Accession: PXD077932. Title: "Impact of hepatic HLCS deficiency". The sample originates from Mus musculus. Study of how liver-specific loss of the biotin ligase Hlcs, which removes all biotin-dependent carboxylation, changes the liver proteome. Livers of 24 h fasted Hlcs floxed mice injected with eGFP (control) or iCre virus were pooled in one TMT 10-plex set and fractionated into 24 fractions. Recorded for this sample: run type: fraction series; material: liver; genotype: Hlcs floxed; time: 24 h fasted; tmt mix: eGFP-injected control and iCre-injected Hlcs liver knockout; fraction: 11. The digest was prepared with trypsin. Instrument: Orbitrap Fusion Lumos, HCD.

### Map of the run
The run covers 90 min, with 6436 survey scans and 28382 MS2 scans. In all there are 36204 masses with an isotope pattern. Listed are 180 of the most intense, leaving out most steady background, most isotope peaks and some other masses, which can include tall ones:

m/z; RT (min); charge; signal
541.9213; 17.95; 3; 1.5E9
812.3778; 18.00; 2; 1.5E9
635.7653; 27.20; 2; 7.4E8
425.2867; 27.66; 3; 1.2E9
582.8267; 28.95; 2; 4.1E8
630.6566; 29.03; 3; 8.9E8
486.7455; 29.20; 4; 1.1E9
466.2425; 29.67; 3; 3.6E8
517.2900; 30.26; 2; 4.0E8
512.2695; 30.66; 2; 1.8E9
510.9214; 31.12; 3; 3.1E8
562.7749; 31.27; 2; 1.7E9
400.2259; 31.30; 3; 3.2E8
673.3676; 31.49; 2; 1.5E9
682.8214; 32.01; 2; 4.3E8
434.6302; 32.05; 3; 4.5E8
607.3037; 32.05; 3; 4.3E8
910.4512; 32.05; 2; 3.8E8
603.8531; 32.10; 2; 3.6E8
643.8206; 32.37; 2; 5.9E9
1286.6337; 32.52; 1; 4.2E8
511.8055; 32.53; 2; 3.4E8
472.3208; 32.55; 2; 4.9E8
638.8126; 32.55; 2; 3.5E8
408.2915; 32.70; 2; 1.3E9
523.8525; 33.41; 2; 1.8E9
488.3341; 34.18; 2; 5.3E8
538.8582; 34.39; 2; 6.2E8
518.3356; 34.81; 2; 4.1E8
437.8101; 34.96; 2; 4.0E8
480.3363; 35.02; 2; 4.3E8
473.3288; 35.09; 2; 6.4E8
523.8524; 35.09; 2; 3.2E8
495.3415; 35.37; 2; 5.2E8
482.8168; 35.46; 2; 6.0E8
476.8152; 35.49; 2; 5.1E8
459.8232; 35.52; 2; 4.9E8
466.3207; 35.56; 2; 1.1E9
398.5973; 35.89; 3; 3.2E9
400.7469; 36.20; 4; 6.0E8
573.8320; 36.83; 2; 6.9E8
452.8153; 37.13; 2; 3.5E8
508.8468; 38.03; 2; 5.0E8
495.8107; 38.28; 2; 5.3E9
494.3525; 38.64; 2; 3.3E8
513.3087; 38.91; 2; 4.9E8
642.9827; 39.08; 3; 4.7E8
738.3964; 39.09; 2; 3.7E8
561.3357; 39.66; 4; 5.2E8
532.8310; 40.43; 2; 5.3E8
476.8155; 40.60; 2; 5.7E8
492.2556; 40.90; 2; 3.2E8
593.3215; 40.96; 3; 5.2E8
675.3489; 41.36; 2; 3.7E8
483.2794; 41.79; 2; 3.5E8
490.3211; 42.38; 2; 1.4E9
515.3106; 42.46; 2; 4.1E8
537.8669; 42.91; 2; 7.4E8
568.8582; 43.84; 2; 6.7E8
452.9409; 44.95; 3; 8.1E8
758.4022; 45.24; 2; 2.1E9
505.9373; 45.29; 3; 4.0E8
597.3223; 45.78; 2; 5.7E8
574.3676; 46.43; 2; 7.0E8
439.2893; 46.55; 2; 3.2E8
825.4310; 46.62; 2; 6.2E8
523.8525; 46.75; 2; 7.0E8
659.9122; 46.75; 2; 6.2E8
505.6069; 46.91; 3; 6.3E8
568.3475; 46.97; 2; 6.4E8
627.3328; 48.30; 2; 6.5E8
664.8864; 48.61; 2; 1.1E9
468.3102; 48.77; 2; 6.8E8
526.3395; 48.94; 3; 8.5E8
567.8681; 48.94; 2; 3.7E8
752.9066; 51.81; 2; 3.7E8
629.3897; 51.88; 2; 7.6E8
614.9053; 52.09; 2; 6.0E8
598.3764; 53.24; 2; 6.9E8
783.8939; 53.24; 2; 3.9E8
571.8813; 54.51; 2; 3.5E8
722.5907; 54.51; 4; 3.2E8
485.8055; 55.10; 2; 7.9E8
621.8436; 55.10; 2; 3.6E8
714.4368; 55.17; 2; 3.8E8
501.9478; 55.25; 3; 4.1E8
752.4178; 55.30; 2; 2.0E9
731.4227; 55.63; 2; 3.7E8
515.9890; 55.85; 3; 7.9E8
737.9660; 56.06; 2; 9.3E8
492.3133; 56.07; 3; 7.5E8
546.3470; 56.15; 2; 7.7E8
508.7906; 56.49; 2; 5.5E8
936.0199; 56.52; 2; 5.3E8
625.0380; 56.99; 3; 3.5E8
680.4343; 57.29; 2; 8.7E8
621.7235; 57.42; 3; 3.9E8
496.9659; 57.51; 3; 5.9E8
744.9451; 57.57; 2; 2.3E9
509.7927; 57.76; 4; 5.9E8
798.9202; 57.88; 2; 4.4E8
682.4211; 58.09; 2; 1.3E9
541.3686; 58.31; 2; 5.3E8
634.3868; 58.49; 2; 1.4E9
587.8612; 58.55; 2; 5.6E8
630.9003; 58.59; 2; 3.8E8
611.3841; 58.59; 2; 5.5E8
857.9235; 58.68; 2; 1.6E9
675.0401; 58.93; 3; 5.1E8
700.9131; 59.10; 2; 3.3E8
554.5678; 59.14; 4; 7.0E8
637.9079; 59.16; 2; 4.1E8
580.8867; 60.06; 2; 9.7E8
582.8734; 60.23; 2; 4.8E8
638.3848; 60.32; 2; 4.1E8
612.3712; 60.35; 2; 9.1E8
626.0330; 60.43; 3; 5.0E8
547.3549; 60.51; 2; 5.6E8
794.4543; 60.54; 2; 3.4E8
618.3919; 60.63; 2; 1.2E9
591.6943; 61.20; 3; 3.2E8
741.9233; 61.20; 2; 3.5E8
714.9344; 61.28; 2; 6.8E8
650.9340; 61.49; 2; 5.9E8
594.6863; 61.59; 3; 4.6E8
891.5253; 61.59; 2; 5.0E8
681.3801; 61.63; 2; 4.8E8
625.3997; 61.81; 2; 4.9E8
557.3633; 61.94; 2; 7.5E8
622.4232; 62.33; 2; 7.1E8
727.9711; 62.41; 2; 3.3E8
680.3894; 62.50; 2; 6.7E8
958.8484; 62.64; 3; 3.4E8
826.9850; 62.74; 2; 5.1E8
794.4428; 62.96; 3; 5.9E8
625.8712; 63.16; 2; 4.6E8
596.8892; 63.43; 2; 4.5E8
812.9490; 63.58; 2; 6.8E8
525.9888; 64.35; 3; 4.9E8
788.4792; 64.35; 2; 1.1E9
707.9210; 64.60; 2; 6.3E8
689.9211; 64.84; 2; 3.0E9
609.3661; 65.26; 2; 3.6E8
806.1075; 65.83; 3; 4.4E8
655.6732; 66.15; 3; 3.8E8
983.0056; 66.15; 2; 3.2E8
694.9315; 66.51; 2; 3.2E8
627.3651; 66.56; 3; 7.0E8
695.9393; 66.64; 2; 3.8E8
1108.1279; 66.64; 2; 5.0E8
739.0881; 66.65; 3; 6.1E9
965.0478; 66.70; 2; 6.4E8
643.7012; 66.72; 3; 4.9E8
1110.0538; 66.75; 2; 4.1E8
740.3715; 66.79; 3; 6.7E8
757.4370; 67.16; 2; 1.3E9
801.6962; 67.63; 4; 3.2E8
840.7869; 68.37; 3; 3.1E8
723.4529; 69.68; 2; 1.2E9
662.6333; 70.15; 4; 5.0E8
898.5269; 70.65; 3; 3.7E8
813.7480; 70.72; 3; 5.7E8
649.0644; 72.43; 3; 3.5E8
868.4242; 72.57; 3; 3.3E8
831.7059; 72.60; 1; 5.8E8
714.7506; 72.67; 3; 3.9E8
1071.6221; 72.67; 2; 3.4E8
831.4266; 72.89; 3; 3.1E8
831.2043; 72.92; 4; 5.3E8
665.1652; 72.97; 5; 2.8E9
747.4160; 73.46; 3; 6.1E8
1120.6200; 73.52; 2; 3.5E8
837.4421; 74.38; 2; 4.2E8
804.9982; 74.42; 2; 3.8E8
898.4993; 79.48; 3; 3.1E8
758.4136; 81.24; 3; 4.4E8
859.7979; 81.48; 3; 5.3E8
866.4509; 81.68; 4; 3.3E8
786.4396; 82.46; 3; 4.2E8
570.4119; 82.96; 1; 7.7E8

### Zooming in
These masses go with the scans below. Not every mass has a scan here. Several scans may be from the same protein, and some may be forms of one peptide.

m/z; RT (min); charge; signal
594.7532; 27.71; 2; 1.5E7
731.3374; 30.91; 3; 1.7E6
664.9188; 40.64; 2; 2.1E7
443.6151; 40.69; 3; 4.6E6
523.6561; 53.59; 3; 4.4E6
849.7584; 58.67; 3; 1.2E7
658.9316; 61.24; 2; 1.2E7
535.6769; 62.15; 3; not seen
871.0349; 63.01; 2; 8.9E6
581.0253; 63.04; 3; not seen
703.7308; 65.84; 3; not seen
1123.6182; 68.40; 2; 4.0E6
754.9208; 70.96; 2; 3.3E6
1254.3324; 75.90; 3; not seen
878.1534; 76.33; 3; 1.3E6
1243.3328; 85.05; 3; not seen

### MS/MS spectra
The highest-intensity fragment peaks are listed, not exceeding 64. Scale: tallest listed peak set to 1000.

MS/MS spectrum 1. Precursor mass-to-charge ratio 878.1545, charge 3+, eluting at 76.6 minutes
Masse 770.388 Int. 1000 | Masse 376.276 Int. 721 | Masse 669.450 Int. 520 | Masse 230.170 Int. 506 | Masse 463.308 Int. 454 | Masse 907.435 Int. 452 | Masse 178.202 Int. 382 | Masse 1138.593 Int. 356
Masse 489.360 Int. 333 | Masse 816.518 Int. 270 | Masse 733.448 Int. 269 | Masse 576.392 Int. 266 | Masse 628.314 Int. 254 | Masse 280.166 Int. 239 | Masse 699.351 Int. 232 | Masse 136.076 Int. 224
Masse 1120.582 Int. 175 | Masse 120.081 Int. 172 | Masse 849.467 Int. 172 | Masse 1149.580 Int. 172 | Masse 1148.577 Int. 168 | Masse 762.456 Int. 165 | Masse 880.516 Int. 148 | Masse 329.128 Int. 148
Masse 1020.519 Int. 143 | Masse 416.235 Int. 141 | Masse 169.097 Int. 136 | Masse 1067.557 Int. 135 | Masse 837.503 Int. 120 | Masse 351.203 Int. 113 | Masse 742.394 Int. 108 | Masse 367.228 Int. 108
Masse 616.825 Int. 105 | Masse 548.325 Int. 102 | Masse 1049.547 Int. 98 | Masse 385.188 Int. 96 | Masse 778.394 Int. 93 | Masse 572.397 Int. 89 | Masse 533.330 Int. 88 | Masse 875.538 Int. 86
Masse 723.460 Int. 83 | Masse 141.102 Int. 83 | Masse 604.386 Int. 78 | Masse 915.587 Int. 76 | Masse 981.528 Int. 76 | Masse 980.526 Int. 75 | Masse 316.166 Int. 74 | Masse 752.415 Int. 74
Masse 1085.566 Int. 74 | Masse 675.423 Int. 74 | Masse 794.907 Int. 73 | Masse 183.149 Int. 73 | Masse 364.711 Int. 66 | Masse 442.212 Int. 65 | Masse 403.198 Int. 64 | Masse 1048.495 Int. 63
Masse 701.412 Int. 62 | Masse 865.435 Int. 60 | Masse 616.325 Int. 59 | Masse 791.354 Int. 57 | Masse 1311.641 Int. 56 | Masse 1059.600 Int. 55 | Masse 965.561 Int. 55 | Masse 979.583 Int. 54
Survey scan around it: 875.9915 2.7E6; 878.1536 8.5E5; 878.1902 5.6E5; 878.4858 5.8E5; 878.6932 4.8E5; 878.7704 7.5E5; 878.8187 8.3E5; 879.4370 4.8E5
Fragment ions: y1 +K(tmt) at 376.28 | y2 +L at 489.36 | y4 +PM(ox) at 733.45 | y4(2+) at 367.23 | y5 +F at 880.52 | y6 +V at 979.58 | b2 +(tmt)-GE at 416.24 | b4 +PD at 628.31 | b5 +A at 699.35 | b6 +A at 770.39 | b8 +PL at 980.53 | b9 +S at 1067.56 | b10 +A at 1138.59 | y3-CH4SO at 572.40 | y4-CH4SO at 669.45 | y5-CH4SO at 816.52 | y6-CH4SO at 915.59 | b9-H2O at 1049.55 | b10-H2O at 1120.58 | a6 at 742.39 | PAF internal at 316.17 | PAFS internal at 403.20 | immonium F at 120.08 | whole tag at 230.17 | b8 iso1 at 981.53
Plausible peptides:
  (tmt)-GEPDAAPLSAPAFSLVFPM(ox)LK(tmt) (near certain)
Source protein: Stalled ribosome sensor GCN1 (Gcn1, E9PVA8)

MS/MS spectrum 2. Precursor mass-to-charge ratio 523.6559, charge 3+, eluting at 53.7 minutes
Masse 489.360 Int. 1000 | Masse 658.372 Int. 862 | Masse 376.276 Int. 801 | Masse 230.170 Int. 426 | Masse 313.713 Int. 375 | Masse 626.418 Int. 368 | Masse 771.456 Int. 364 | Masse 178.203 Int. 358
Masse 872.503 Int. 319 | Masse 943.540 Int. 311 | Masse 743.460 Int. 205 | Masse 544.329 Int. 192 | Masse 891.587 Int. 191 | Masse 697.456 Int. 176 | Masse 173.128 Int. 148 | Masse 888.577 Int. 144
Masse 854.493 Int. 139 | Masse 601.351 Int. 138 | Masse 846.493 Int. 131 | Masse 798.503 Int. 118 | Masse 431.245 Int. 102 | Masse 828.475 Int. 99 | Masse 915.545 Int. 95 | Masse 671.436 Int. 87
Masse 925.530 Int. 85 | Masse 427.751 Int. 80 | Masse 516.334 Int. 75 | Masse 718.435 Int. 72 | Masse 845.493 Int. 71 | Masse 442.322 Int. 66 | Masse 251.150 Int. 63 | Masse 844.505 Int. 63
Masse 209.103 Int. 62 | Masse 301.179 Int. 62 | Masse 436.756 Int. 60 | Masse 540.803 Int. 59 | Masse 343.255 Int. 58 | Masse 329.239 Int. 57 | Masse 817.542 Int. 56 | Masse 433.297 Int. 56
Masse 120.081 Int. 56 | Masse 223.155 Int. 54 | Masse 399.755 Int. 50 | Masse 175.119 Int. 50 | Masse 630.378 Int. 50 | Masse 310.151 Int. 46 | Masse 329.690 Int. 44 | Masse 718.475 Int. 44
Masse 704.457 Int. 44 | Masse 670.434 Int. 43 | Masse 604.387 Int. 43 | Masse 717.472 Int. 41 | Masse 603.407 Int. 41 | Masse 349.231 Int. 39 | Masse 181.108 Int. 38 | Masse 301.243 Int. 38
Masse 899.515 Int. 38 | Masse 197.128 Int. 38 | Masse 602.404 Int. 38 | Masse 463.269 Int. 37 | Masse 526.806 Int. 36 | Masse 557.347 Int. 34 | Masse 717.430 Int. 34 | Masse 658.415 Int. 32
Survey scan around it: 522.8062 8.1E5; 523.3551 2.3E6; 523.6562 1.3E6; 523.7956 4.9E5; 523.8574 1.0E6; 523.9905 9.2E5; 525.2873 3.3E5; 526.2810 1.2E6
Fragment ions: y1 +K(tmt) at 376.28 | y2 +L at 489.36 | y3 +H at 626.42 | y3(2+) at 313.71 | y4 +A at 697.46 | y4(2+) at 349.23 | y5 +T at 798.50 | y5(2+) at 399.76 | b3 +(tmt)-GSG at 431.25 | b4 +L at 544.33 | b5 +G at 601.35 | b6 +G at 658.37 | b7 +L at 771.46 | b8 +T at 872.50 | b9 +A at 943.54 | b10(2+) +H at 540.80 | b8-H2O at 854.49 | b9-H2O at 925.53 | a4 at 516.33 | a6 at 630.38 | a7 at 743.46 | a8 at 844.51 | a9 at 915.55 | AH-CO internal at 181.11 | AH internal at 209.10 | HL-CO internal at 223.16 | HL internal at 251.15 | TAH internal at 310.15 | whole tag at 230.17
Plausible peptides:
  (tmt)-GSGLGGLTAHLK(tmt) (near certain)
Source protein: Purine nucleoside phosphorylase (Pnp, P23492)

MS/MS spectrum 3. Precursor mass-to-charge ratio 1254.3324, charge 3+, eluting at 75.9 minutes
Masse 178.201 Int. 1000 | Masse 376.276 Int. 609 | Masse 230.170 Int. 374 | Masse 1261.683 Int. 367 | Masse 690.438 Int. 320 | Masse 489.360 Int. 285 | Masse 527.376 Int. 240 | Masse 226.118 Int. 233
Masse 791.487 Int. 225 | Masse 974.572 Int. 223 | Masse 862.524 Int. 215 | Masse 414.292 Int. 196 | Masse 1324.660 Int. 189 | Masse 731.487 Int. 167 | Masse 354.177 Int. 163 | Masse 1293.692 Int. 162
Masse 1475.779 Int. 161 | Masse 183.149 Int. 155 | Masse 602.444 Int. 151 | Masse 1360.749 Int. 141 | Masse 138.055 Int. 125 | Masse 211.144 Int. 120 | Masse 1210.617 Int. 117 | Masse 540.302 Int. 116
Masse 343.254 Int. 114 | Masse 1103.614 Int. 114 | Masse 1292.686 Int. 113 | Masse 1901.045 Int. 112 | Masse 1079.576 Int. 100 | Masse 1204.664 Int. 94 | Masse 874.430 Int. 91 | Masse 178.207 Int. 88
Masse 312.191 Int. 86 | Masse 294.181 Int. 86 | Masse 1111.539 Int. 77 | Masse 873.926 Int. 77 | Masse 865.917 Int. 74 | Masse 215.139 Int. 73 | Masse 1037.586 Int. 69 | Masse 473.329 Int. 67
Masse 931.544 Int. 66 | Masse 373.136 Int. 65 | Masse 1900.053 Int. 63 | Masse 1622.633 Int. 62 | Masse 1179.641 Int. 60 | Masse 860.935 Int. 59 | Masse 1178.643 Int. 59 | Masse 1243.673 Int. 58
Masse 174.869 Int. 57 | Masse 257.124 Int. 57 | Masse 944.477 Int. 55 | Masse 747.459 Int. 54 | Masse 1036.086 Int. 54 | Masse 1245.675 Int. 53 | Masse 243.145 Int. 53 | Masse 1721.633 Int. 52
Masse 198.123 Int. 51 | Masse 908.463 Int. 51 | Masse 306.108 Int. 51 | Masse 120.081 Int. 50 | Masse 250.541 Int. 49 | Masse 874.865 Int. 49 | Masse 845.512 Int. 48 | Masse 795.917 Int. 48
Fragment ions: y1 +K(tmt) at 376.28 | y2 +L at 489.36 | y3 +L at 602.44 | y4 +E at 731.49 | y6 +NE at 974.57 | y7 +E at 1103.61 | y8 +T at 1204.66 | y9 +G at 1261.68 | y10 +V at 1360.75 | y11 +D at 1475.78 | y15 at 1900.05 | b1 +(tmt)-L at 343.25 | b2 +A at 414.29 | b3 +L at 527.38 | b4 +Y at 690.44 | b5 +T at 791.49 | b6 +A at 862.52 | b9 +CGG at 1079.58 | b10 +V at 1178.64 | b11 +N at 1292.69 | y9-H2O at 1243.67 | LP-CO internal at 183.15 | PQ-CO internal at 198.12 | LP internal at 211.14 | IT internal at 215.14 | PQ internal at 226.12 | QQ internal at 257.12 | PIT-H2O internal at 294.18 | PIT internal at 312.19 | PQQ internal at 354.18 | ENE internal at 373.14 | PITLD internal at 540.30 | whole tag at 230.17 | b10 iso1 at 1179.64 | b11 iso1 at 1293.69 | y15 iso1 at 1901.05
Plausible peptides:
  (tmt)-LALYTACGGVNPQQCLPITLDVGTENEELLK(tmt) (near certain)
Source protein: NADP-dependent malic enzyme (Me1, P06801)

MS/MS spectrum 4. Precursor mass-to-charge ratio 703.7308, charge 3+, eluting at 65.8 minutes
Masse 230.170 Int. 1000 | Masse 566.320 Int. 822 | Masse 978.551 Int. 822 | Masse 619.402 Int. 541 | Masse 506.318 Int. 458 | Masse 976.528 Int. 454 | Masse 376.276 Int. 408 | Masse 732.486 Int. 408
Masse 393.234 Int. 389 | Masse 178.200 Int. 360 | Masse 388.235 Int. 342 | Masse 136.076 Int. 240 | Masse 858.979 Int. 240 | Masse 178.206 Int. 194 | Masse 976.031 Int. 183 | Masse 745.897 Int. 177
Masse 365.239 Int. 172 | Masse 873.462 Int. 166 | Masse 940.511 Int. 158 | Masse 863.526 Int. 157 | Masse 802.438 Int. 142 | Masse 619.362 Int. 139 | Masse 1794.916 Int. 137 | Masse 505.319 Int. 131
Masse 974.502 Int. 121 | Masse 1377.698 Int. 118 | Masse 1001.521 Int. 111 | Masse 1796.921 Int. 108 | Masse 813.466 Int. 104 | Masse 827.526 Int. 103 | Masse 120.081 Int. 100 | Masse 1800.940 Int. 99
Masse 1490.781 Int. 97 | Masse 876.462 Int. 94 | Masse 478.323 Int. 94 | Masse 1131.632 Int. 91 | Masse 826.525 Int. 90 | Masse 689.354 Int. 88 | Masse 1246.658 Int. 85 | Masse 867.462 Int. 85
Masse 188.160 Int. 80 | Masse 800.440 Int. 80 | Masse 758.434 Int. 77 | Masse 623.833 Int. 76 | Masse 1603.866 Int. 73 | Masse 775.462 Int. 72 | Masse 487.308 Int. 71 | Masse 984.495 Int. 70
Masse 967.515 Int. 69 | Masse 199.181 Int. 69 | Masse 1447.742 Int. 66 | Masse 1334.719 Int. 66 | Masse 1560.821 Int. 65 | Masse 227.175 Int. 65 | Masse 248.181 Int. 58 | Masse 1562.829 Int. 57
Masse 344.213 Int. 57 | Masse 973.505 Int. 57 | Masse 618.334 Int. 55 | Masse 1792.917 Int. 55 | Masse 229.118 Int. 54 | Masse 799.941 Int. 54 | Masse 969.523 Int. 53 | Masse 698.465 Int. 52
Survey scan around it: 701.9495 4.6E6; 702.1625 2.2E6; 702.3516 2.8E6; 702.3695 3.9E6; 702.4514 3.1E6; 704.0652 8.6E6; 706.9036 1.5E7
Fragment ions: y1 +K(tmt) at 376.28 | y2 +E at 505.32 | y3 +N at 619.36 | y4 +R at 775.46 | y4(2+) at 388.24 | y7 +LQD at 1131.63 | y7(2+) at 566.32 | y8 +D at 1246.66 | y8(2+) at 623.83 | y9 +M at 1377.70 | y9(2+) at 689.35 | y10 +L at 1490.78 | y10(2+) at 745.90 | y11 +L at 1603.87 | y11(2+) at 802.44 | y12(2+) +L at 858.98 | b1 +(tmt)-Y at 393.23 | b2 +L at 506.32 | b3 +L at 619.40 | b4 +L at 732.49 | b5 +M at 863.53 | b6 +D at 978.55 | b9 +LQD at 1334.72 | b12(2+) +RNE at 867.46 | y2-H2O at 487.31 | y4-NH3 at 758.43 | y5-NH3 at 873.46 | y6-NH3 at 1001.52 | a1 at 365.24 | a2 at 478.32 | LL-CO internal at 199.18 | LL internal at 227.18 | DL internal at 229.12 | immonium Y at 136.08 | whole tag at 230.17
Plausible peptides:
  (tmt)-YLLLMDLQDRNEK(tmt) (near certain)
Source protein: NADP-dependent malic enzyme (Me1, P06801)

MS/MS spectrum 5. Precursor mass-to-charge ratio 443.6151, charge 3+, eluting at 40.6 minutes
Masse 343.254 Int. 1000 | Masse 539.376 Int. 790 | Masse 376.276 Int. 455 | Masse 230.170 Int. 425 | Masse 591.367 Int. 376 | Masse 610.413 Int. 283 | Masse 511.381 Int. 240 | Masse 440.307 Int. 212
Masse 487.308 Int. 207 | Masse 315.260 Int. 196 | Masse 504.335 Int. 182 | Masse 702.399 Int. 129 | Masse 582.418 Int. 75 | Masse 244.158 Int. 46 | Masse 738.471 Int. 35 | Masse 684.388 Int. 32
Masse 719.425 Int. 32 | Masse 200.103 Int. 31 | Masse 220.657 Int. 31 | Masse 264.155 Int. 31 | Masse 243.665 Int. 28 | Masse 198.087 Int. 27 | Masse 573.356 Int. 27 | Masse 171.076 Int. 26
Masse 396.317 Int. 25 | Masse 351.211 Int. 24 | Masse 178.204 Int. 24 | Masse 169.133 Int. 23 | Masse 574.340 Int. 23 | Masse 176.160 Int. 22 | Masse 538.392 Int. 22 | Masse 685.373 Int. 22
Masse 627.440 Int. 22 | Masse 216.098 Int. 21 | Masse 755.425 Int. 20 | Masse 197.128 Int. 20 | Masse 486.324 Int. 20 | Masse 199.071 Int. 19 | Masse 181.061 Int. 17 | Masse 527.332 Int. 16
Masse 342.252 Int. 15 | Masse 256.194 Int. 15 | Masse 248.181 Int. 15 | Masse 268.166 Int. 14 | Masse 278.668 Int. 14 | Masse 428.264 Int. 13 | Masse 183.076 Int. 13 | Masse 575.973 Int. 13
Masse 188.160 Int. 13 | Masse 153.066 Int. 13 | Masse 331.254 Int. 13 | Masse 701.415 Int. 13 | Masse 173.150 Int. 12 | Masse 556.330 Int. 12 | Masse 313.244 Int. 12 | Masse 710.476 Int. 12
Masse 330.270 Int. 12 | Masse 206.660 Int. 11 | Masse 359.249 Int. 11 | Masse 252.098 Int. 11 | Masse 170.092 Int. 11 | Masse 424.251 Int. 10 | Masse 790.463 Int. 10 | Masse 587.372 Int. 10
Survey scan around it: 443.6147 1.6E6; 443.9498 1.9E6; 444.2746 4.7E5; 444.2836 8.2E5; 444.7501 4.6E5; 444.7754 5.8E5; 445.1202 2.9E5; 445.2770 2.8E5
Fragment ions: y1 +K(tmt) at 376.28 | y2 +Q at 504.34 | y3 +S at 591.37 | y4 +Q at 719.43 | y5 +A at 790.46 | b1 +(tmt)-L at 343.25 | b2 +P at 440.31 | b3 +V at 539.38 | b4 +A at 610.41 | b5 +Q at 738.47 | y1-NH3 at 359.25 | y2-H2O at 486.32 | y2-NH3 at 487.31 | y2-NH3(2+) at 244.16 | y3-H2O at 573.36 | y3-NH3 at 574.34 | y4-H2O at 701.42 | y4-NH3 at 702.40 | y4-H2O(2+) at 351.21 | a1 at 315.26 | a3 at 511.38 | a4 at 582.42 | a5 at 710.48 | PV-CO internal at 169.13 | PV internal at 197.13 | QS-H2O internal at 198.09 | AQ internal at 200.10 | QS internal at 216.10 | PVA internal at 268.17 | whole tag at 230.17
Plausible peptides:
  (tmt)-LPVAQSQK(tmt) (near certain)
Source protein: MICOS complex subunit Mic60 (Immt, Q8CAQ8)

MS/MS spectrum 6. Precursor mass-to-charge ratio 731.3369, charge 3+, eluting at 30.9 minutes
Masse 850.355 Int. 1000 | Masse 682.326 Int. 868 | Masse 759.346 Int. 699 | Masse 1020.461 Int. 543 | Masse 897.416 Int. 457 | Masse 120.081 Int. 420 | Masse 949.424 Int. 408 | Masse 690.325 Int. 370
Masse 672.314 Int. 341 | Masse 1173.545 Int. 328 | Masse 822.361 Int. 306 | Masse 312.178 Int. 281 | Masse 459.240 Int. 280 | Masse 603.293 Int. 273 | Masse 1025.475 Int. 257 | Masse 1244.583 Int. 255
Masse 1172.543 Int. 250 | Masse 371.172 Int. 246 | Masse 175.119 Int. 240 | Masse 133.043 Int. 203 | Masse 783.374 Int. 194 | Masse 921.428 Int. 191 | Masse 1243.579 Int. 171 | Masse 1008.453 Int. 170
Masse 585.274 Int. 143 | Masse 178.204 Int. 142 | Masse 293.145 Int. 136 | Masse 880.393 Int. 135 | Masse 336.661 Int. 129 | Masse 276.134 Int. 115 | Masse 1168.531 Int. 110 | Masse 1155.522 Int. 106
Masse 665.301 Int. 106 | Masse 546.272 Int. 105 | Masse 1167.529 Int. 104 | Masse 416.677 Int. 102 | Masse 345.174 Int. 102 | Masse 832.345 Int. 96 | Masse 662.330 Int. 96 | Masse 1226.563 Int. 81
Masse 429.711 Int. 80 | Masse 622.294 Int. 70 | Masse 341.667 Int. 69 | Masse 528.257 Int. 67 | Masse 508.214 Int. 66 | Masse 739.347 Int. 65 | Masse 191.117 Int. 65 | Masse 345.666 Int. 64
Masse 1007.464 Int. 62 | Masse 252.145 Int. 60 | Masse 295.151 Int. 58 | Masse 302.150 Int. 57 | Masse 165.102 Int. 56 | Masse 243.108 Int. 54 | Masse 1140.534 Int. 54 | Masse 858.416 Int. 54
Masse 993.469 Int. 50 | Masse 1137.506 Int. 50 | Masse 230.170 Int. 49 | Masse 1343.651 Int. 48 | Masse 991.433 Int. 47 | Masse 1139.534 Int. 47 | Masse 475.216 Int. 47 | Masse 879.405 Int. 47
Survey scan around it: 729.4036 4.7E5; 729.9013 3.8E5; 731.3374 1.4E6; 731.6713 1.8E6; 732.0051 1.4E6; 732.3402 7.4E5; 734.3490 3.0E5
Fragment ions: y1 +R at 175.12 | y2 +H at 312.18 | y4 +SE at 528.26 | y5 +G at 585.27 | y6 +P at 682.33 | y6(2+) at 341.67 | y7 +T at 783.37 | y8 +N at 897.42 | y9 +Q at 1025.48 | y10 +F at 1172.54 | y11 +A at 1243.58 | y11(2+) at 622.29 | b3 +(tmt)-GGD at 459.24 | b4 +S at 546.27 | b5 +G at 603.29 | b6 +S at 690.33 | b7 +C(cam) at 850.36 | b8 +V at 949.42 | b9 +A at 1020.46 | b10 +F at 1167.53 | y2-NH3 at 295.15 | y6-NH3 at 665.30 | y8-H2O at 879.41 | y8-NH3 at 880.39 | y9-H2O at 1007.46 | y9-NH3 at 1008.45 | y10-NH3 at 1155.52 | y11-NH3 at 1226.56 | b6-H2O at 672.31 | b7-H2O at 832.35 | a6 at 662.33 | a7 at 822.36 | a8 at 921.43 | a10 at 1139.53 | QN internal at 243.11 | FQ internal at 276.13 | PGSEH internal at 508.21 | immonium F at 120.08 | immonium C(cam) at 133.04 | whole tag at 230.17 | a10 iso1 at 1140.53 | b10 iso1 at 1168.53 | y10 iso1 at 1173.55 | y11 iso1 at 1244.58
Plausible peptides:
  (tmt)-GGDSGSC(cam)VAFQNTPGSEHR (near certain)
Source protein: Lamina-associated polypeptide 2, isoforms alpha/zeta (Tmpo, Q61033)

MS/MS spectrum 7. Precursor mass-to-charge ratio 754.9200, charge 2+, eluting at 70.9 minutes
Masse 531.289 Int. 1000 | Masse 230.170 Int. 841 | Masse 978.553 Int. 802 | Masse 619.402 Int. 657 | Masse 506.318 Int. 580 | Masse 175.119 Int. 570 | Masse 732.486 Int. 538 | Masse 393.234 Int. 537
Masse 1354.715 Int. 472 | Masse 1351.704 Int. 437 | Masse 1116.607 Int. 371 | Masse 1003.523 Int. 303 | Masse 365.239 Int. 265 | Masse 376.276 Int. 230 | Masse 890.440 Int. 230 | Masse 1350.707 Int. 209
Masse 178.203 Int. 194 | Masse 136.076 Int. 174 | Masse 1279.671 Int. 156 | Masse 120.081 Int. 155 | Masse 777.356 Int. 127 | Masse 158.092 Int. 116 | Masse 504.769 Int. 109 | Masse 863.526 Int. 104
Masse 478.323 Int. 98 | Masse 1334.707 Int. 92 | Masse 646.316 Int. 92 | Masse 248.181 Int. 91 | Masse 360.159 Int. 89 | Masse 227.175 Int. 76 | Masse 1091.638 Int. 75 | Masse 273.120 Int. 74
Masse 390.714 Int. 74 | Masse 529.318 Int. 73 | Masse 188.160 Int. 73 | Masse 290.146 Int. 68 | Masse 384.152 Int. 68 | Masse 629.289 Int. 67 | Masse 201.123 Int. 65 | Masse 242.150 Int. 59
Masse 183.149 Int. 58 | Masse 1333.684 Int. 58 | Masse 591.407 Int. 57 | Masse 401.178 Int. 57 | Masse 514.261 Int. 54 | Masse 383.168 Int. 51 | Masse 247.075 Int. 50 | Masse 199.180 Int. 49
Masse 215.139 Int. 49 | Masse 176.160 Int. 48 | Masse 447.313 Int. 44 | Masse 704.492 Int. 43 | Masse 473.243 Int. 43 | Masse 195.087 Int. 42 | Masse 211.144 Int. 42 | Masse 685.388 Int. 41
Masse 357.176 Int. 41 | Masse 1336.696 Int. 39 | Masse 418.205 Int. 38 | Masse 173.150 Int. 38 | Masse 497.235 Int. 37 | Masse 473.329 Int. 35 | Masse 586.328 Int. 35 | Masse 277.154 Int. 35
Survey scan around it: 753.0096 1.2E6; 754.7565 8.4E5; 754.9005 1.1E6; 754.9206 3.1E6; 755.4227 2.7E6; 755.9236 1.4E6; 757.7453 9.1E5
Relative to scan 4, the neutral mass is about 600.35 Da lighter. Shared peaks include scan 4's b1, b2, b3, b4, b5 and b6. Moved by the same mass: scan 4's y4 to 175.12 (y1 here), y7 to 531.29 (y4 here), y8 to 646.32 (y5 here), y9 to 777.36 (y6 here), y10 to 890.44 (y7 here).
Fragment ions: y1 +R at 175.12 | y2 +D at 290.15 | y3 +Q at 418.21 | y4 +L at 531.29 | y5 +D at 646.32 | y6 +M at 777.36 | y7 +L at 890.44 | y8 +L at 1003.52 | y9 +L at 1116.61 | b1 +(tmt)-Y at 393.23 | b2 +L at 506.32 | b3 +L at 619.40 | b4 +L at 732.49 | b5 +M at 863.53 | b6 +D at 978.55 | b7 +L at 1091.64 | y1-NH3 at 158.09 | y2-NH3 at 273.12 | y3-NH3 at 401.18 | y4-NH3 at 514.26 | y5-NH3 at 629.29 | a1 at 365.24 | a2 at 478.32 | a3 at 591.41 | a4 at 704.49 | LL-CO internal at 199.18 | LL internal at 227.18 | LQ internal at 242.15 | MD internal at 247.08 | DLQ internal at 357.18 | LMD internal at 360.16 | LLMD internal at 473.24 | immonium Y at 136.08 | whole tag at 230.17
Plausible peptides:
  (tmt)-YLLLMDLQDR (near certain)
Source protein: NADP-dependent malic enzyme (Me1, P06801)

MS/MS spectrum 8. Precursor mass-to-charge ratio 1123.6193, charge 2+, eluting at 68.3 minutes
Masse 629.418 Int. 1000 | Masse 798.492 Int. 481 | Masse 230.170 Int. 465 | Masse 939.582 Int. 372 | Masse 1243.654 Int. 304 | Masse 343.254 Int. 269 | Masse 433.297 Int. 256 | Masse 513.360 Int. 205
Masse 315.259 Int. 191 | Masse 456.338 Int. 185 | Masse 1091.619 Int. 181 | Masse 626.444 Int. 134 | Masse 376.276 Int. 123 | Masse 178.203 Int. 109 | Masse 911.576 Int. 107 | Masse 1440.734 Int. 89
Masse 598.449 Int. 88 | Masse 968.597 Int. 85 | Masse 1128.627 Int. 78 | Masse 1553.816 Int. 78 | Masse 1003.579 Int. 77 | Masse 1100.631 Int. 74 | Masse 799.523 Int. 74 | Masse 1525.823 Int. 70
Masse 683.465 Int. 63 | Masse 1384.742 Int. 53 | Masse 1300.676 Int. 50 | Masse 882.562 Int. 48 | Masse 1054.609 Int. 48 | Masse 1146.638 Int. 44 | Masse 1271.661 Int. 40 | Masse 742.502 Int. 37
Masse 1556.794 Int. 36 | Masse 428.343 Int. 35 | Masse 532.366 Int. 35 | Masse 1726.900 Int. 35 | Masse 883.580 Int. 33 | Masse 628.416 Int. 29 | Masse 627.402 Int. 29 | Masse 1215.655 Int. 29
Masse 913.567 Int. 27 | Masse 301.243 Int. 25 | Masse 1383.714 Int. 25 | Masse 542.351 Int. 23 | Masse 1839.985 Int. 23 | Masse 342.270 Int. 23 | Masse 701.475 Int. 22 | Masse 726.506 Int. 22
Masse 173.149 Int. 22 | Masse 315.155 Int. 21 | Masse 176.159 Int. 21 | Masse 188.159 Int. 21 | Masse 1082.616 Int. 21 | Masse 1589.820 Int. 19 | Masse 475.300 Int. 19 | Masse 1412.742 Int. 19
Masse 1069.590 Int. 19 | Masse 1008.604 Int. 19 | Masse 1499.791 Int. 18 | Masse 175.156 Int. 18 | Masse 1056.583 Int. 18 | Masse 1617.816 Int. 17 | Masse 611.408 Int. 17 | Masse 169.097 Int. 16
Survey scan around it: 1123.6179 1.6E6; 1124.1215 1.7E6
Fragment ions: y1 +K(tmt) at 376.28 | y2 +G at 433.30 | y3 +V at 532.37 | y4 +P at 629.42 | y5 +I at 742.50 | y6 +G at 799.52 | y8 +GM(ox) at 1003.58 | b1 +(tmt)-I at 343.25 | b2 +L at 456.34 | b3 +G at 513.36 | b4 +L at 626.44 | b5 +G at 683.47 | b6 +D at 798.49 | b7 +L at 911.58 | b8 +G at 968.60 | b9 +C(cam) at 1128.63 | b10 +N(deam) at 1243.65 | b11 +G at 1300.68 | b14 +M(ox)GI at 1617.82 | y4-H2O at 611.41 | y7-CH4SO at 882.56 | y8-CH4SO at 939.58 | y9-CH4SO at 1054.61 | y11-CH4SO at 1271.66 | y12-CH4SO at 1384.74 | y14-CH4SO at 1556.79 | y16-CH4SO at 1726.90 | y17-CH4SO at 1839.99 | b12-CH4SO at 1383.71 | b13-CH4SO at 1440.73 | b14-CH4SO at 1553.82 | a1 at 315.26 | a2 at 428.34 | a4 at 598.45 | a7 at 883.58 | a9 at 1100.63 | a10 at 1215.66 | a14 at 1589.82 | precursor-CH4SO(2+) at 1091.62 | whole tag at 230.17
Plausible peptides:
  (tmt)-ILGLGDLGC(cam)N(deam)GM(ox)GIPVGK(tmt) (near certain)
Source protein: NADP-dependent malic enzyme (Me1, P06801)

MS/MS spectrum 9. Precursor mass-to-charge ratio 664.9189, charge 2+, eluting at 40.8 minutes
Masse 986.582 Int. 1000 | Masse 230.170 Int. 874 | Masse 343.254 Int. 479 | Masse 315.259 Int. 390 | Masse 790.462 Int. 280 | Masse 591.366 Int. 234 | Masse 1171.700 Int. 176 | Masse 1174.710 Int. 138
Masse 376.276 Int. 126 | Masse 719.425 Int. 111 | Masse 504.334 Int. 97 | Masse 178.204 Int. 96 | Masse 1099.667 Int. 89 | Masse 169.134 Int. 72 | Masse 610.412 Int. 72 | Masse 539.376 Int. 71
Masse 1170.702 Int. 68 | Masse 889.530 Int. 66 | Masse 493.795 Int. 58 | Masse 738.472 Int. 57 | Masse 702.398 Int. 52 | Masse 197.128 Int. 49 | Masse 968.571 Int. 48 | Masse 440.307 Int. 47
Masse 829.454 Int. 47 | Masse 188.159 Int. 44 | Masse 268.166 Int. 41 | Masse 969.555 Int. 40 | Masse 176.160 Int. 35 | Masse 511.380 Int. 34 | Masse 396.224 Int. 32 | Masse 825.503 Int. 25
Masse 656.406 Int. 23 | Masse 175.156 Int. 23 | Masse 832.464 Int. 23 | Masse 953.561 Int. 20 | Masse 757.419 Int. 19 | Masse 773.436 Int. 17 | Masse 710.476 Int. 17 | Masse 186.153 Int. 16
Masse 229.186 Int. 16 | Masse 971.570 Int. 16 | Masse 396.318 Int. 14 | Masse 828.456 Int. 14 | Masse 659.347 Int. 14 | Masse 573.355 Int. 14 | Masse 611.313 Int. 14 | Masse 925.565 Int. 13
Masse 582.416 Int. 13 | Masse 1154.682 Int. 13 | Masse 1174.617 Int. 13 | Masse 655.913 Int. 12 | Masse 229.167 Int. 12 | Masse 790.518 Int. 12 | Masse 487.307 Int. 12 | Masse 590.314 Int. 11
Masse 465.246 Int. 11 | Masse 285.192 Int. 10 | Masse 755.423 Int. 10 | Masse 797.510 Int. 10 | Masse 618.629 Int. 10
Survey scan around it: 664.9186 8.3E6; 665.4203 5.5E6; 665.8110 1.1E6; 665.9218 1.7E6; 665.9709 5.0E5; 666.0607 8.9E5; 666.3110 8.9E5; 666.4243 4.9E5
The same neutral mass as scan 5, at another charge and at about the same time. Shared peaks include scan 5's b3, b4, b5, y1, y2, y3, y4 and y5.
Fragment ions: y1 +K(tmt) at 376.28 | y2 +Q at 504.33 | y3 +S at 591.37 | y4 +Q at 719.43 | y5 +A at 790.46 | y6 +V at 889.53 | y7 +P at 986.58 | y7(2+) at 493.80 | b1 +(tmt)-L at 343.25 | b2 +P at 440.31 | b3 +V at 539.38 | b4 +A at 610.41 | b5 +Q at 738.47 | b6 +S at 825.50 | b7 +Q at 953.56 | y2-NH3 at 487.31 | y3-H2O at 573.36 | y4-NH3 at 702.40 | y5-NH3 at 773.44 | y7-H2O at 968.57 | y7-NH3 at 969.56 | a1 at 315.26 | a3 at 511.38 | a4 at 582.42 | a5 at 710.48 | a6 at 797.51 | a7 at 925.57 | precursor-H2O(2+) at 655.91 | precursor-NH3(2+) at 656.41 | PV-CO internal at 169.13 | PV internal at 197.13 | PVA internal at 268.17 | PVAQ internal at 396.22 | PVAQSQ internal at 611.31 | whole tag at 230.17
Plausible peptides:
  (tmt)-LPVAQSQK(tmt) (near certain)
Source protein: MICOS complex subunit Mic60 (Immt, Q8CAQ8)

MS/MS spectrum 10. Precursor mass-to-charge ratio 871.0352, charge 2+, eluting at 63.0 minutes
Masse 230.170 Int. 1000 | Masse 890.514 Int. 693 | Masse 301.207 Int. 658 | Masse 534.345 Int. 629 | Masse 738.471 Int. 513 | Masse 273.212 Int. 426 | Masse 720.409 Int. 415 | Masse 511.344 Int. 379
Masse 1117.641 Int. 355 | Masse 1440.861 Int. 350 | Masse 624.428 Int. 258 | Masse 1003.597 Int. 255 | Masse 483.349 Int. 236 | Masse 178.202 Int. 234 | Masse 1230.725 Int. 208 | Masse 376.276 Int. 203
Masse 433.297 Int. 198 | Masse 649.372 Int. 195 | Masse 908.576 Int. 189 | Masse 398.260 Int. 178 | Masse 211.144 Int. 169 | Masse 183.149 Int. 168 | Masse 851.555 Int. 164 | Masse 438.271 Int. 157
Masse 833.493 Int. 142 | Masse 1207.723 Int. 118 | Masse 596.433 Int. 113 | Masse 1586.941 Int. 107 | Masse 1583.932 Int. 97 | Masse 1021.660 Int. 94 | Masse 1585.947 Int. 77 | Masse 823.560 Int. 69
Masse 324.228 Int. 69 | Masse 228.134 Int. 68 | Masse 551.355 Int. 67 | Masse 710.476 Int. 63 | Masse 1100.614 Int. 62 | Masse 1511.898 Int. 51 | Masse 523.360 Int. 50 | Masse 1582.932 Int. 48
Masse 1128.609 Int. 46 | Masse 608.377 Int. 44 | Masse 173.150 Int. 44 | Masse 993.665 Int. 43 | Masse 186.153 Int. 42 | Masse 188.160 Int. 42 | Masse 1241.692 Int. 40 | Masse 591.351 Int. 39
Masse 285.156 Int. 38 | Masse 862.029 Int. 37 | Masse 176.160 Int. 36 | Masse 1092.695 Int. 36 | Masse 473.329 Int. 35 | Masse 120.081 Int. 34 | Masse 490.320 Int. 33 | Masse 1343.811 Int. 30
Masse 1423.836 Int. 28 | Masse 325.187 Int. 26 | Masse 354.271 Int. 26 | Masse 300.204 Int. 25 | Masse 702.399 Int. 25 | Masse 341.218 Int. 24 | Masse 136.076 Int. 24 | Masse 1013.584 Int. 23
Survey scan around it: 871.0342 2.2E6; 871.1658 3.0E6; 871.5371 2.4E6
Fragment ions: y1 +K(tmt) at 376.28 | y2 +G at 433.30 | y3 +T at 534.35 | y4 +D at 649.37 | y5 +A at 720.41 | y6 +I at 833.49 | y7 +G at 890.51 | y8 +I at 1003.60 | y9 +N at 1117.64 | y10 +I at 1230.73 | y11 +I at 1343.81 | y12 +P at 1440.86 | b1 +(tmt)-A at 301.21 | b2 +P at 398.26 | b3 +I at 511.34 | b4 +I at 624.43 | b5 +N at 738.47 | b6 +I at 851.56 | b7 +G at 908.58 | b8 +I at 1021.66 | b9 +A at 1092.70 | b10 +D at 1207.72 | y5-H2O at 702.40 | y9-NH3 at 1100.61 | y12-NH3 at 1423.84 | a1 at 273.21 | a3 at 483.35 | a4 at 596.43 | a5 at 710.48 | a6 at 823.56 | a8 at 993.67 | precursor-H2O(2+) at 862.03 | PI-CO internal at 183.15 | PI internal at 211.14 | IN internal at 228.13 | NIG internal at 285.16 | PII internal at 324.23 | IIN internal at 341.22 | PIIN internal at 438.27 | PIINI internal at 551.36 | PIINIG internal at 608.38 | whole tag at 230.17
Plausible peptides:
  (tmt)-APIINIGIADTGK(tmt) (near certain)
Source protein: Transducin beta-like protein 2 (Tbl2, Q9R099)

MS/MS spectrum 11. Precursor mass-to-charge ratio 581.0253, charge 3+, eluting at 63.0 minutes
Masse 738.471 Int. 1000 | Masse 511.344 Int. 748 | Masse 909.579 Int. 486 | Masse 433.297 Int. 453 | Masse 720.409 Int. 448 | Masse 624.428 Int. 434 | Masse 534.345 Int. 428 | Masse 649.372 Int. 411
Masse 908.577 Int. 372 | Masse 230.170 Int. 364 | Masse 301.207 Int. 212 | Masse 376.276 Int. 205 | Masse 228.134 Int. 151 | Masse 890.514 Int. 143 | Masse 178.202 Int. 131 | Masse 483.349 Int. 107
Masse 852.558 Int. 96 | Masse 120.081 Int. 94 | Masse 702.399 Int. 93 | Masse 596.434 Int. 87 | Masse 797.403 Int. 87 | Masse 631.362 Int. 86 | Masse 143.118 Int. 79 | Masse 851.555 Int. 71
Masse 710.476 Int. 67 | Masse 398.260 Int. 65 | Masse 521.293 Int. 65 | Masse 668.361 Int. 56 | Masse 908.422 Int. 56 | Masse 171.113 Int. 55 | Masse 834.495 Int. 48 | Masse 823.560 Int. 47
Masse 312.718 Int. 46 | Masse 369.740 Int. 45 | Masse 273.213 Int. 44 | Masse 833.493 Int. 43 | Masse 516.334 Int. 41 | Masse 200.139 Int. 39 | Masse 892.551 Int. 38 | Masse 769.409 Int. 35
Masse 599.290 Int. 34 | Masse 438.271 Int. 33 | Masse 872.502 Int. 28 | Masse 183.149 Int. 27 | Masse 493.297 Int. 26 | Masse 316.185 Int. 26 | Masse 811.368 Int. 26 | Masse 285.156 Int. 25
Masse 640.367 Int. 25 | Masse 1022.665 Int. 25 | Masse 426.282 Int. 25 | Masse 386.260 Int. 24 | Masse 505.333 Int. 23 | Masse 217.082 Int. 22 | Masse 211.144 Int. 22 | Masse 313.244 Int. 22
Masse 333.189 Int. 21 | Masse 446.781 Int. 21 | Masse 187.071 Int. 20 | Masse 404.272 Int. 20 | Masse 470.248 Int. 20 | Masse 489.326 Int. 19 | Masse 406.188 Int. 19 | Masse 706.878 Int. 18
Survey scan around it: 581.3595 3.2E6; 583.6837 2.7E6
The same neutral mass as scan 10, at another charge and at about the same time. The peaks in common include scan 10's b7, y1, y2, y3, y4, y5, y6 and y7.
Fragment ions: y1 +K(tmt) at 376.28 | y2 +G at 433.30 | y3 +T at 534.35 | y4 +D at 649.37 | y5 +A at 720.41 | y6 +I at 833.49 | y7 +G at 890.51 | b1 +(tmt)-A at 301.21 | b2 +P at 398.26 | b3 +I at 511.34 | b4 +I at 624.43 | b5 +N at 738.47 | b6 +I at 851.56 | b7 +G at 908.58 | y3-H2O at 516.33 | y4-H2O at 631.36 | y4-H2O(2+) at 316.19 | y5-H2O at 702.40 | y7-H2O at 872.50 | y8-H2O(2+) at 493.30 | a1 at 273.21 | a3 at 483.35 | a4 at 596.43 | a5 at 710.48 | a6 at 823.56 | IG-CO internal at 143.12 | IG internal at 171.11 | PI-CO internal at 183.15 | AD internal at 187.07 | IN-CO internal at 200.14 | PI internal at 211.14 | DT internal at 217.08 | IN internal at 228.13 | NIG internal at 285.16 | PIIN internal at 438.27 | whole tag at 230.17
Plausible peptides:
  (tmt)-APIINIGIADTGK(tmt) (near certain)
Source protein: Transducin beta-like protein 2 (Tbl2, Q9R099)

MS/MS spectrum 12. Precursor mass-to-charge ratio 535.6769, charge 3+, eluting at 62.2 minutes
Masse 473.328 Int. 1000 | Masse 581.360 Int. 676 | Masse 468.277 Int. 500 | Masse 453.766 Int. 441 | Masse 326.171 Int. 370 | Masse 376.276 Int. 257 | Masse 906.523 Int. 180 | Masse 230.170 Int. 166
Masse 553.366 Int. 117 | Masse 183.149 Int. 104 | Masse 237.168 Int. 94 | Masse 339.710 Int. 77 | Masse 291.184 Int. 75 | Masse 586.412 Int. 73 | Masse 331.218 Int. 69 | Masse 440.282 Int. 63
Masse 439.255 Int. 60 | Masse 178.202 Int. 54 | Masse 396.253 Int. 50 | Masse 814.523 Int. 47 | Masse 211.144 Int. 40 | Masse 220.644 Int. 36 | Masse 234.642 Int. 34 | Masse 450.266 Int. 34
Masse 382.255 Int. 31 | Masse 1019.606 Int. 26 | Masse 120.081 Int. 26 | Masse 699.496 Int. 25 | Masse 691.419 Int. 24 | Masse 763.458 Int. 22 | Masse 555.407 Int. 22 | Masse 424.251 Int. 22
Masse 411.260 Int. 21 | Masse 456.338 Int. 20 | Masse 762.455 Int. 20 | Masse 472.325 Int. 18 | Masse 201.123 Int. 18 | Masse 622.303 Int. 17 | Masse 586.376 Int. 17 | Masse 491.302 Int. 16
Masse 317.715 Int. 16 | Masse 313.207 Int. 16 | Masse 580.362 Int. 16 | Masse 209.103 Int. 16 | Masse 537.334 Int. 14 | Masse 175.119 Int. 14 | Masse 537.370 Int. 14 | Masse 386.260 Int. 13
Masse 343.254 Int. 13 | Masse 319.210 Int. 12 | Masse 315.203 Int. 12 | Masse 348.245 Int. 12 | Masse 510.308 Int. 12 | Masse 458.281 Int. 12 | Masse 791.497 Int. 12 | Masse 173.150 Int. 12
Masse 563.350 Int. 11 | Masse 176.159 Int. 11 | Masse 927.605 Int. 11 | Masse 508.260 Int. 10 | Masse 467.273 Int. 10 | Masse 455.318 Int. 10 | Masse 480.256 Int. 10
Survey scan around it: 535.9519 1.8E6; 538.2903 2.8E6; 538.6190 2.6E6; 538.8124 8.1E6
Fragment ions: y1 +K(tmt) at 376.28 | y2 +P at 473.33 | y2(2+) at 237.17 | y3 +L at 586.41 | y4 +L at 699.50 | y5 +D at 814.52 | y6 +I at 927.61 | b1 +(tmt)-T at 331.22 | b2 +H at 468.28 | b2(2+) at 234.64 | b3 +L at 581.36 | b3(2+) at 291.18 | b4(2+) +P at 339.71 | b5 +I at 791.50 | b5(2+) at 396.25 | b6 +D at 906.52 | b6(2+) at 453.77 | b7 +L at 1019.61 | b7(2+) at 510.31 | y2-H2O at 455.32 | b2-H2O at 450.27 | b3-H2O at 563.35 | a2 at 440.28 | a3 at 553.37 | LP-CO internal at 183.15 | LP internal at 211.14 | PID internal at 326.17 | LPID internal at 439.26 | whole tag at 230.17
Plausible peptides:
  (tmt)-THLPIDLLPK(tmt) (near certain)
Source protein: Sulfotransferase 1B1 (Sult1b1, Q9QWG7)

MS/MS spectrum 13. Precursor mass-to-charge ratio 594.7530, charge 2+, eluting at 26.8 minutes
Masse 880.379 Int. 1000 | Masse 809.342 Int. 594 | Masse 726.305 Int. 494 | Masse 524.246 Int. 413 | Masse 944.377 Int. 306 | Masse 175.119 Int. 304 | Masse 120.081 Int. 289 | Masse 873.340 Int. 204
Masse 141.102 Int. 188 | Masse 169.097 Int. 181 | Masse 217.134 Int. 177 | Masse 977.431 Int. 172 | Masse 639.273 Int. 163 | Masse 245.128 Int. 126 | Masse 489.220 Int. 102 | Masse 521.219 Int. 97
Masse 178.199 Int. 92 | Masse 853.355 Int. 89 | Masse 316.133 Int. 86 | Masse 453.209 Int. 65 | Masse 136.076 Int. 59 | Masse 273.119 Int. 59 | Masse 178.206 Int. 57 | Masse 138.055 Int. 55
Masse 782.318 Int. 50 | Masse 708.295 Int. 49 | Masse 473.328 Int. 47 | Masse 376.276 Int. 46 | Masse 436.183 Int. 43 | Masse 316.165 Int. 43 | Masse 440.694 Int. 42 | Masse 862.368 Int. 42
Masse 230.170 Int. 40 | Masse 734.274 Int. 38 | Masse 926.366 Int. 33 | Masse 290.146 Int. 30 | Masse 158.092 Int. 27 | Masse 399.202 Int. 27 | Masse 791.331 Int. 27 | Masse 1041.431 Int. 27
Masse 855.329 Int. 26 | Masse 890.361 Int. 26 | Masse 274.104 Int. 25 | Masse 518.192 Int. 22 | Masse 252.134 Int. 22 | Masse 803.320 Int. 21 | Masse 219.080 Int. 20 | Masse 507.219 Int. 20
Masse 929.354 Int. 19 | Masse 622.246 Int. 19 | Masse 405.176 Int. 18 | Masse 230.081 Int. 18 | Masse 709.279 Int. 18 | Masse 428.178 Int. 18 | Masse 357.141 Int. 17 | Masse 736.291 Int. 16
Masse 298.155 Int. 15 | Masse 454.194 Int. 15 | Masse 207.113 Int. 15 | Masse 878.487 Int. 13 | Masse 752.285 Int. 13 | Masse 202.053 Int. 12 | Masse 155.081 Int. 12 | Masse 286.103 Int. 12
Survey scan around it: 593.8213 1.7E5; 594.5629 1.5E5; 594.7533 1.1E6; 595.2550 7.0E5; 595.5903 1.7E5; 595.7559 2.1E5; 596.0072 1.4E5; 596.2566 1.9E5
Fragment ions: y1 +R at 175.12 | y2 +D at 290.15 | y3 +Y at 453.21 | y4 +A at 524.25 | y5 +D at 639.27 | y6 +S at 726.31 | y7 +M(ox) at 873.34 | y8 +A at 944.38 | y9 +P at 1041.43 | y9(2+) at 521.22 | b2 +FP at 245.13 | b3 +A at 316.17 | b7 at 736.29 | y1-NH3 at 158.09 | y2-NH3 at 273.12 | y3-NH3 at 436.18 | y4-NH3 at 507.22 | y5-NH3 at 622.25 | y6-H2O at 708.30 | y6-NH3 at 709.28 | y7-CH4SO at 809.34 | y7-H2O at 855.33 | y8-CH4SO at 880.38 | y8-H2O at 926.37 | y9-CH4SO at 977.43 | y9-CH4SO(2+) at 489.22 | b3-H2O at 298.16 | b4-CH4SO at 399.20 | a2 at 217.13 | PA-CO internal at 141.10 | PA internal at 169.10 | AM(ox) internal at 219.08 | SDA internal at 274.10 | PAM(ox) internal at 316.13 | PAM(ox)SD internal at 518.19 | immonium F at 120.08 | immonium Y at 136.08
Plausible peptides:
  FPAM(ox)SDAYDR (near certain)
Source protein: Purine nucleoside phosphorylase (Pnp, P23492)

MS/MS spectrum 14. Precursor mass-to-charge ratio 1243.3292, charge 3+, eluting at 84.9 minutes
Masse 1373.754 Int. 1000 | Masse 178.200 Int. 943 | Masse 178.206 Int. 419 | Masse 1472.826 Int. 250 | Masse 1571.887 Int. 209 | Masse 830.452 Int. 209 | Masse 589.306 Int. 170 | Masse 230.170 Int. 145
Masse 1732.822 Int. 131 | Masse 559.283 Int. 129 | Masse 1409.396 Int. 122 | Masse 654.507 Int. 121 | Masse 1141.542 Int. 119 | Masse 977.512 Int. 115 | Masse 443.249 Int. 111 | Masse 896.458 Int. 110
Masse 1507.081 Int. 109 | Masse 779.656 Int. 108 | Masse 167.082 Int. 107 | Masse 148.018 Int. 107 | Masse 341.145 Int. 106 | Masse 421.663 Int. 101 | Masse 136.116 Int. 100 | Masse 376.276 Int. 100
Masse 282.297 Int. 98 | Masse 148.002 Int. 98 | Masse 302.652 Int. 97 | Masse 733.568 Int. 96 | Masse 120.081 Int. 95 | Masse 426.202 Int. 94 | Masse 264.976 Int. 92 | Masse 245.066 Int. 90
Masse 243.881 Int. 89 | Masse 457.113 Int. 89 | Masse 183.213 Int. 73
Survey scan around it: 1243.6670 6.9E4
Fragment ions: nothing assigned
Plausible peptides: unknown

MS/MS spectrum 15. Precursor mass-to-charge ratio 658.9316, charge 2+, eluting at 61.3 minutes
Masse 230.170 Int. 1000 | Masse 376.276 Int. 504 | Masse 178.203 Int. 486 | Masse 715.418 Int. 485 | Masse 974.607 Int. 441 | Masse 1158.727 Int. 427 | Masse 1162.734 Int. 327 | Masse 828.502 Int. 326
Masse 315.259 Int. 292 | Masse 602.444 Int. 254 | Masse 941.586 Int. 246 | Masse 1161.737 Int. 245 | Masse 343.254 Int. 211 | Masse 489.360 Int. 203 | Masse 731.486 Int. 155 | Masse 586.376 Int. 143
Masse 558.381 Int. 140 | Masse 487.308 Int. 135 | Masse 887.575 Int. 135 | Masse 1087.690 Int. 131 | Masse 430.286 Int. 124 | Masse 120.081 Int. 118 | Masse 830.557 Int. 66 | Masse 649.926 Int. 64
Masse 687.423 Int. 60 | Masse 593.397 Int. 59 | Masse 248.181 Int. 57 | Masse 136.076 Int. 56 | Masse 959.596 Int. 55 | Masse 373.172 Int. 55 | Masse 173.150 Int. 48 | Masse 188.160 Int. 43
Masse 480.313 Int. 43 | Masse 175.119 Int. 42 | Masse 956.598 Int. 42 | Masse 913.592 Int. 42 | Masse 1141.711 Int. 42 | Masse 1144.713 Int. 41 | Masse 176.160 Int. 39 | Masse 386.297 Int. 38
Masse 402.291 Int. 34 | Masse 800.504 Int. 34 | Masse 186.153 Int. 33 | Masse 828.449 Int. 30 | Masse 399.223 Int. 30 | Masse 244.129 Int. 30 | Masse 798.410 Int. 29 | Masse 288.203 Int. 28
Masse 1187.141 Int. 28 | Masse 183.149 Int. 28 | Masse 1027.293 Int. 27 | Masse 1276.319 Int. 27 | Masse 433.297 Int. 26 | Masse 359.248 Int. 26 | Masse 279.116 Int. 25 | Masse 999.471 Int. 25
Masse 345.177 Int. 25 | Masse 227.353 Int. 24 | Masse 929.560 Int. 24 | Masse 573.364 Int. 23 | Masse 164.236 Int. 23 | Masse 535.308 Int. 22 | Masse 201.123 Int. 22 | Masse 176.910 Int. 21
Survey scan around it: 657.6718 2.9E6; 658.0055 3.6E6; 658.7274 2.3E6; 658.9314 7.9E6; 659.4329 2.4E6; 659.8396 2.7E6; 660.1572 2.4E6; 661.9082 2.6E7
Fragment ions: y1 +K(tmt) at 376.28 | y2 +L at 489.36 | y3 +L at 602.44 | y4 +E at 731.49 | y5 +V at 830.56 | y6 +G at 887.58 | y7 +S at 974.61 | b1 +(tmt)-I at 343.25 | b2 +S at 430.29 | b3 +G at 487.31 | b4 +V at 586.38 | b5 +E at 715.42 | b6 +L at 828.50 | b7 +L at 941.59 | y1-NH3 at 359.25 | y7-H2O at 956.60 | a1 at 315.26 | a2 at 402.29 | a4 at 558.38 | a5 at 687.42 | a6 at 800.50 | a7 at 913.59 | precursor-H2O(2+) at 649.93 | SGV internal at 244.13 | SGVE internal at 373.17 | GVEL internal at 399.22 | whole tag at 230.17
Plausible peptides:
  (tmt)-ISGVELLK(tmt) (near certain)
Source protein: Sulfotransferase 1B1 (Sult1b1, Q9QWG7)

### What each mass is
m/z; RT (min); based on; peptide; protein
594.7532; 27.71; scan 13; FPAM(ox)SDAYDR; Pnp
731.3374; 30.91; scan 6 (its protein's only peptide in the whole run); (tmt)-GGDSGSC(cam)VAFQNTPGSEHR; Tmpo (rests on one peptide)
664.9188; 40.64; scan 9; (tmt)-LPVAQSQK(tmt); Immt
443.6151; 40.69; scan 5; (tmt)-LPVAQSQK(tmt); Immt
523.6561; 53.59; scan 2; (tmt)-GSGLGGLTAHLK(tmt); Pnp
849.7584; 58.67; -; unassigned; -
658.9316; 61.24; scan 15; (tmt)-ISGVELLK(tmt); Sult1b1
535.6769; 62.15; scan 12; (tmt)-THLPIDLLPK(tmt); Sult1b1
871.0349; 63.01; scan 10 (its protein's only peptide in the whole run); (tmt)-APIINIGIADTGK(tmt); Tbl2 (rests on one peptide)
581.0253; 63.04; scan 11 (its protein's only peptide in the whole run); (tmt)-APIINIGIADTGK(tmt); Tbl2 (rests on one peptide)
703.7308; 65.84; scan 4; (tmt)-YLLLMDLQDRNEK(tmt); Me1
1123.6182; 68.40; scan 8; (tmt)-ILGLGDLGC(cam)N(deam)GM(ox)GIPVGK(tmt); Me1
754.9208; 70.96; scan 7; (tmt)-YLLLMDLQDR; Me1
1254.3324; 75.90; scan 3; (tmt)-LALYTACGGVNPQQCLPITLDVGTENEELLK(tmt); Me1
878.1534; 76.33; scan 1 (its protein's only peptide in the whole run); (tmt)-GEPDAAPLSAPAFSLVFPM(ox)LK(tmt); Gcn1 (rests on one peptide)
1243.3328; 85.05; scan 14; unassigned; -

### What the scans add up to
- Scans 2 and 13: 2 peptides of Purine nucleoside phosphorylase (Pnp, P23492). These scans cover residues 32-43 and 159-168 of its 289 residues.
- Scans 3, 4, 7 and 8: 4 peptides of NADP-dependent malic enzyme (Me1, P06801). These scans cover residues 72-84 and 156-204 of its 572 residues.
- Scans 12 and 15: 2 peptides of Sulfotransferase 1B1 (Sult1b1, Q9QWG7). These scans cover residues 91-98 and 108-117 of its 299 residues.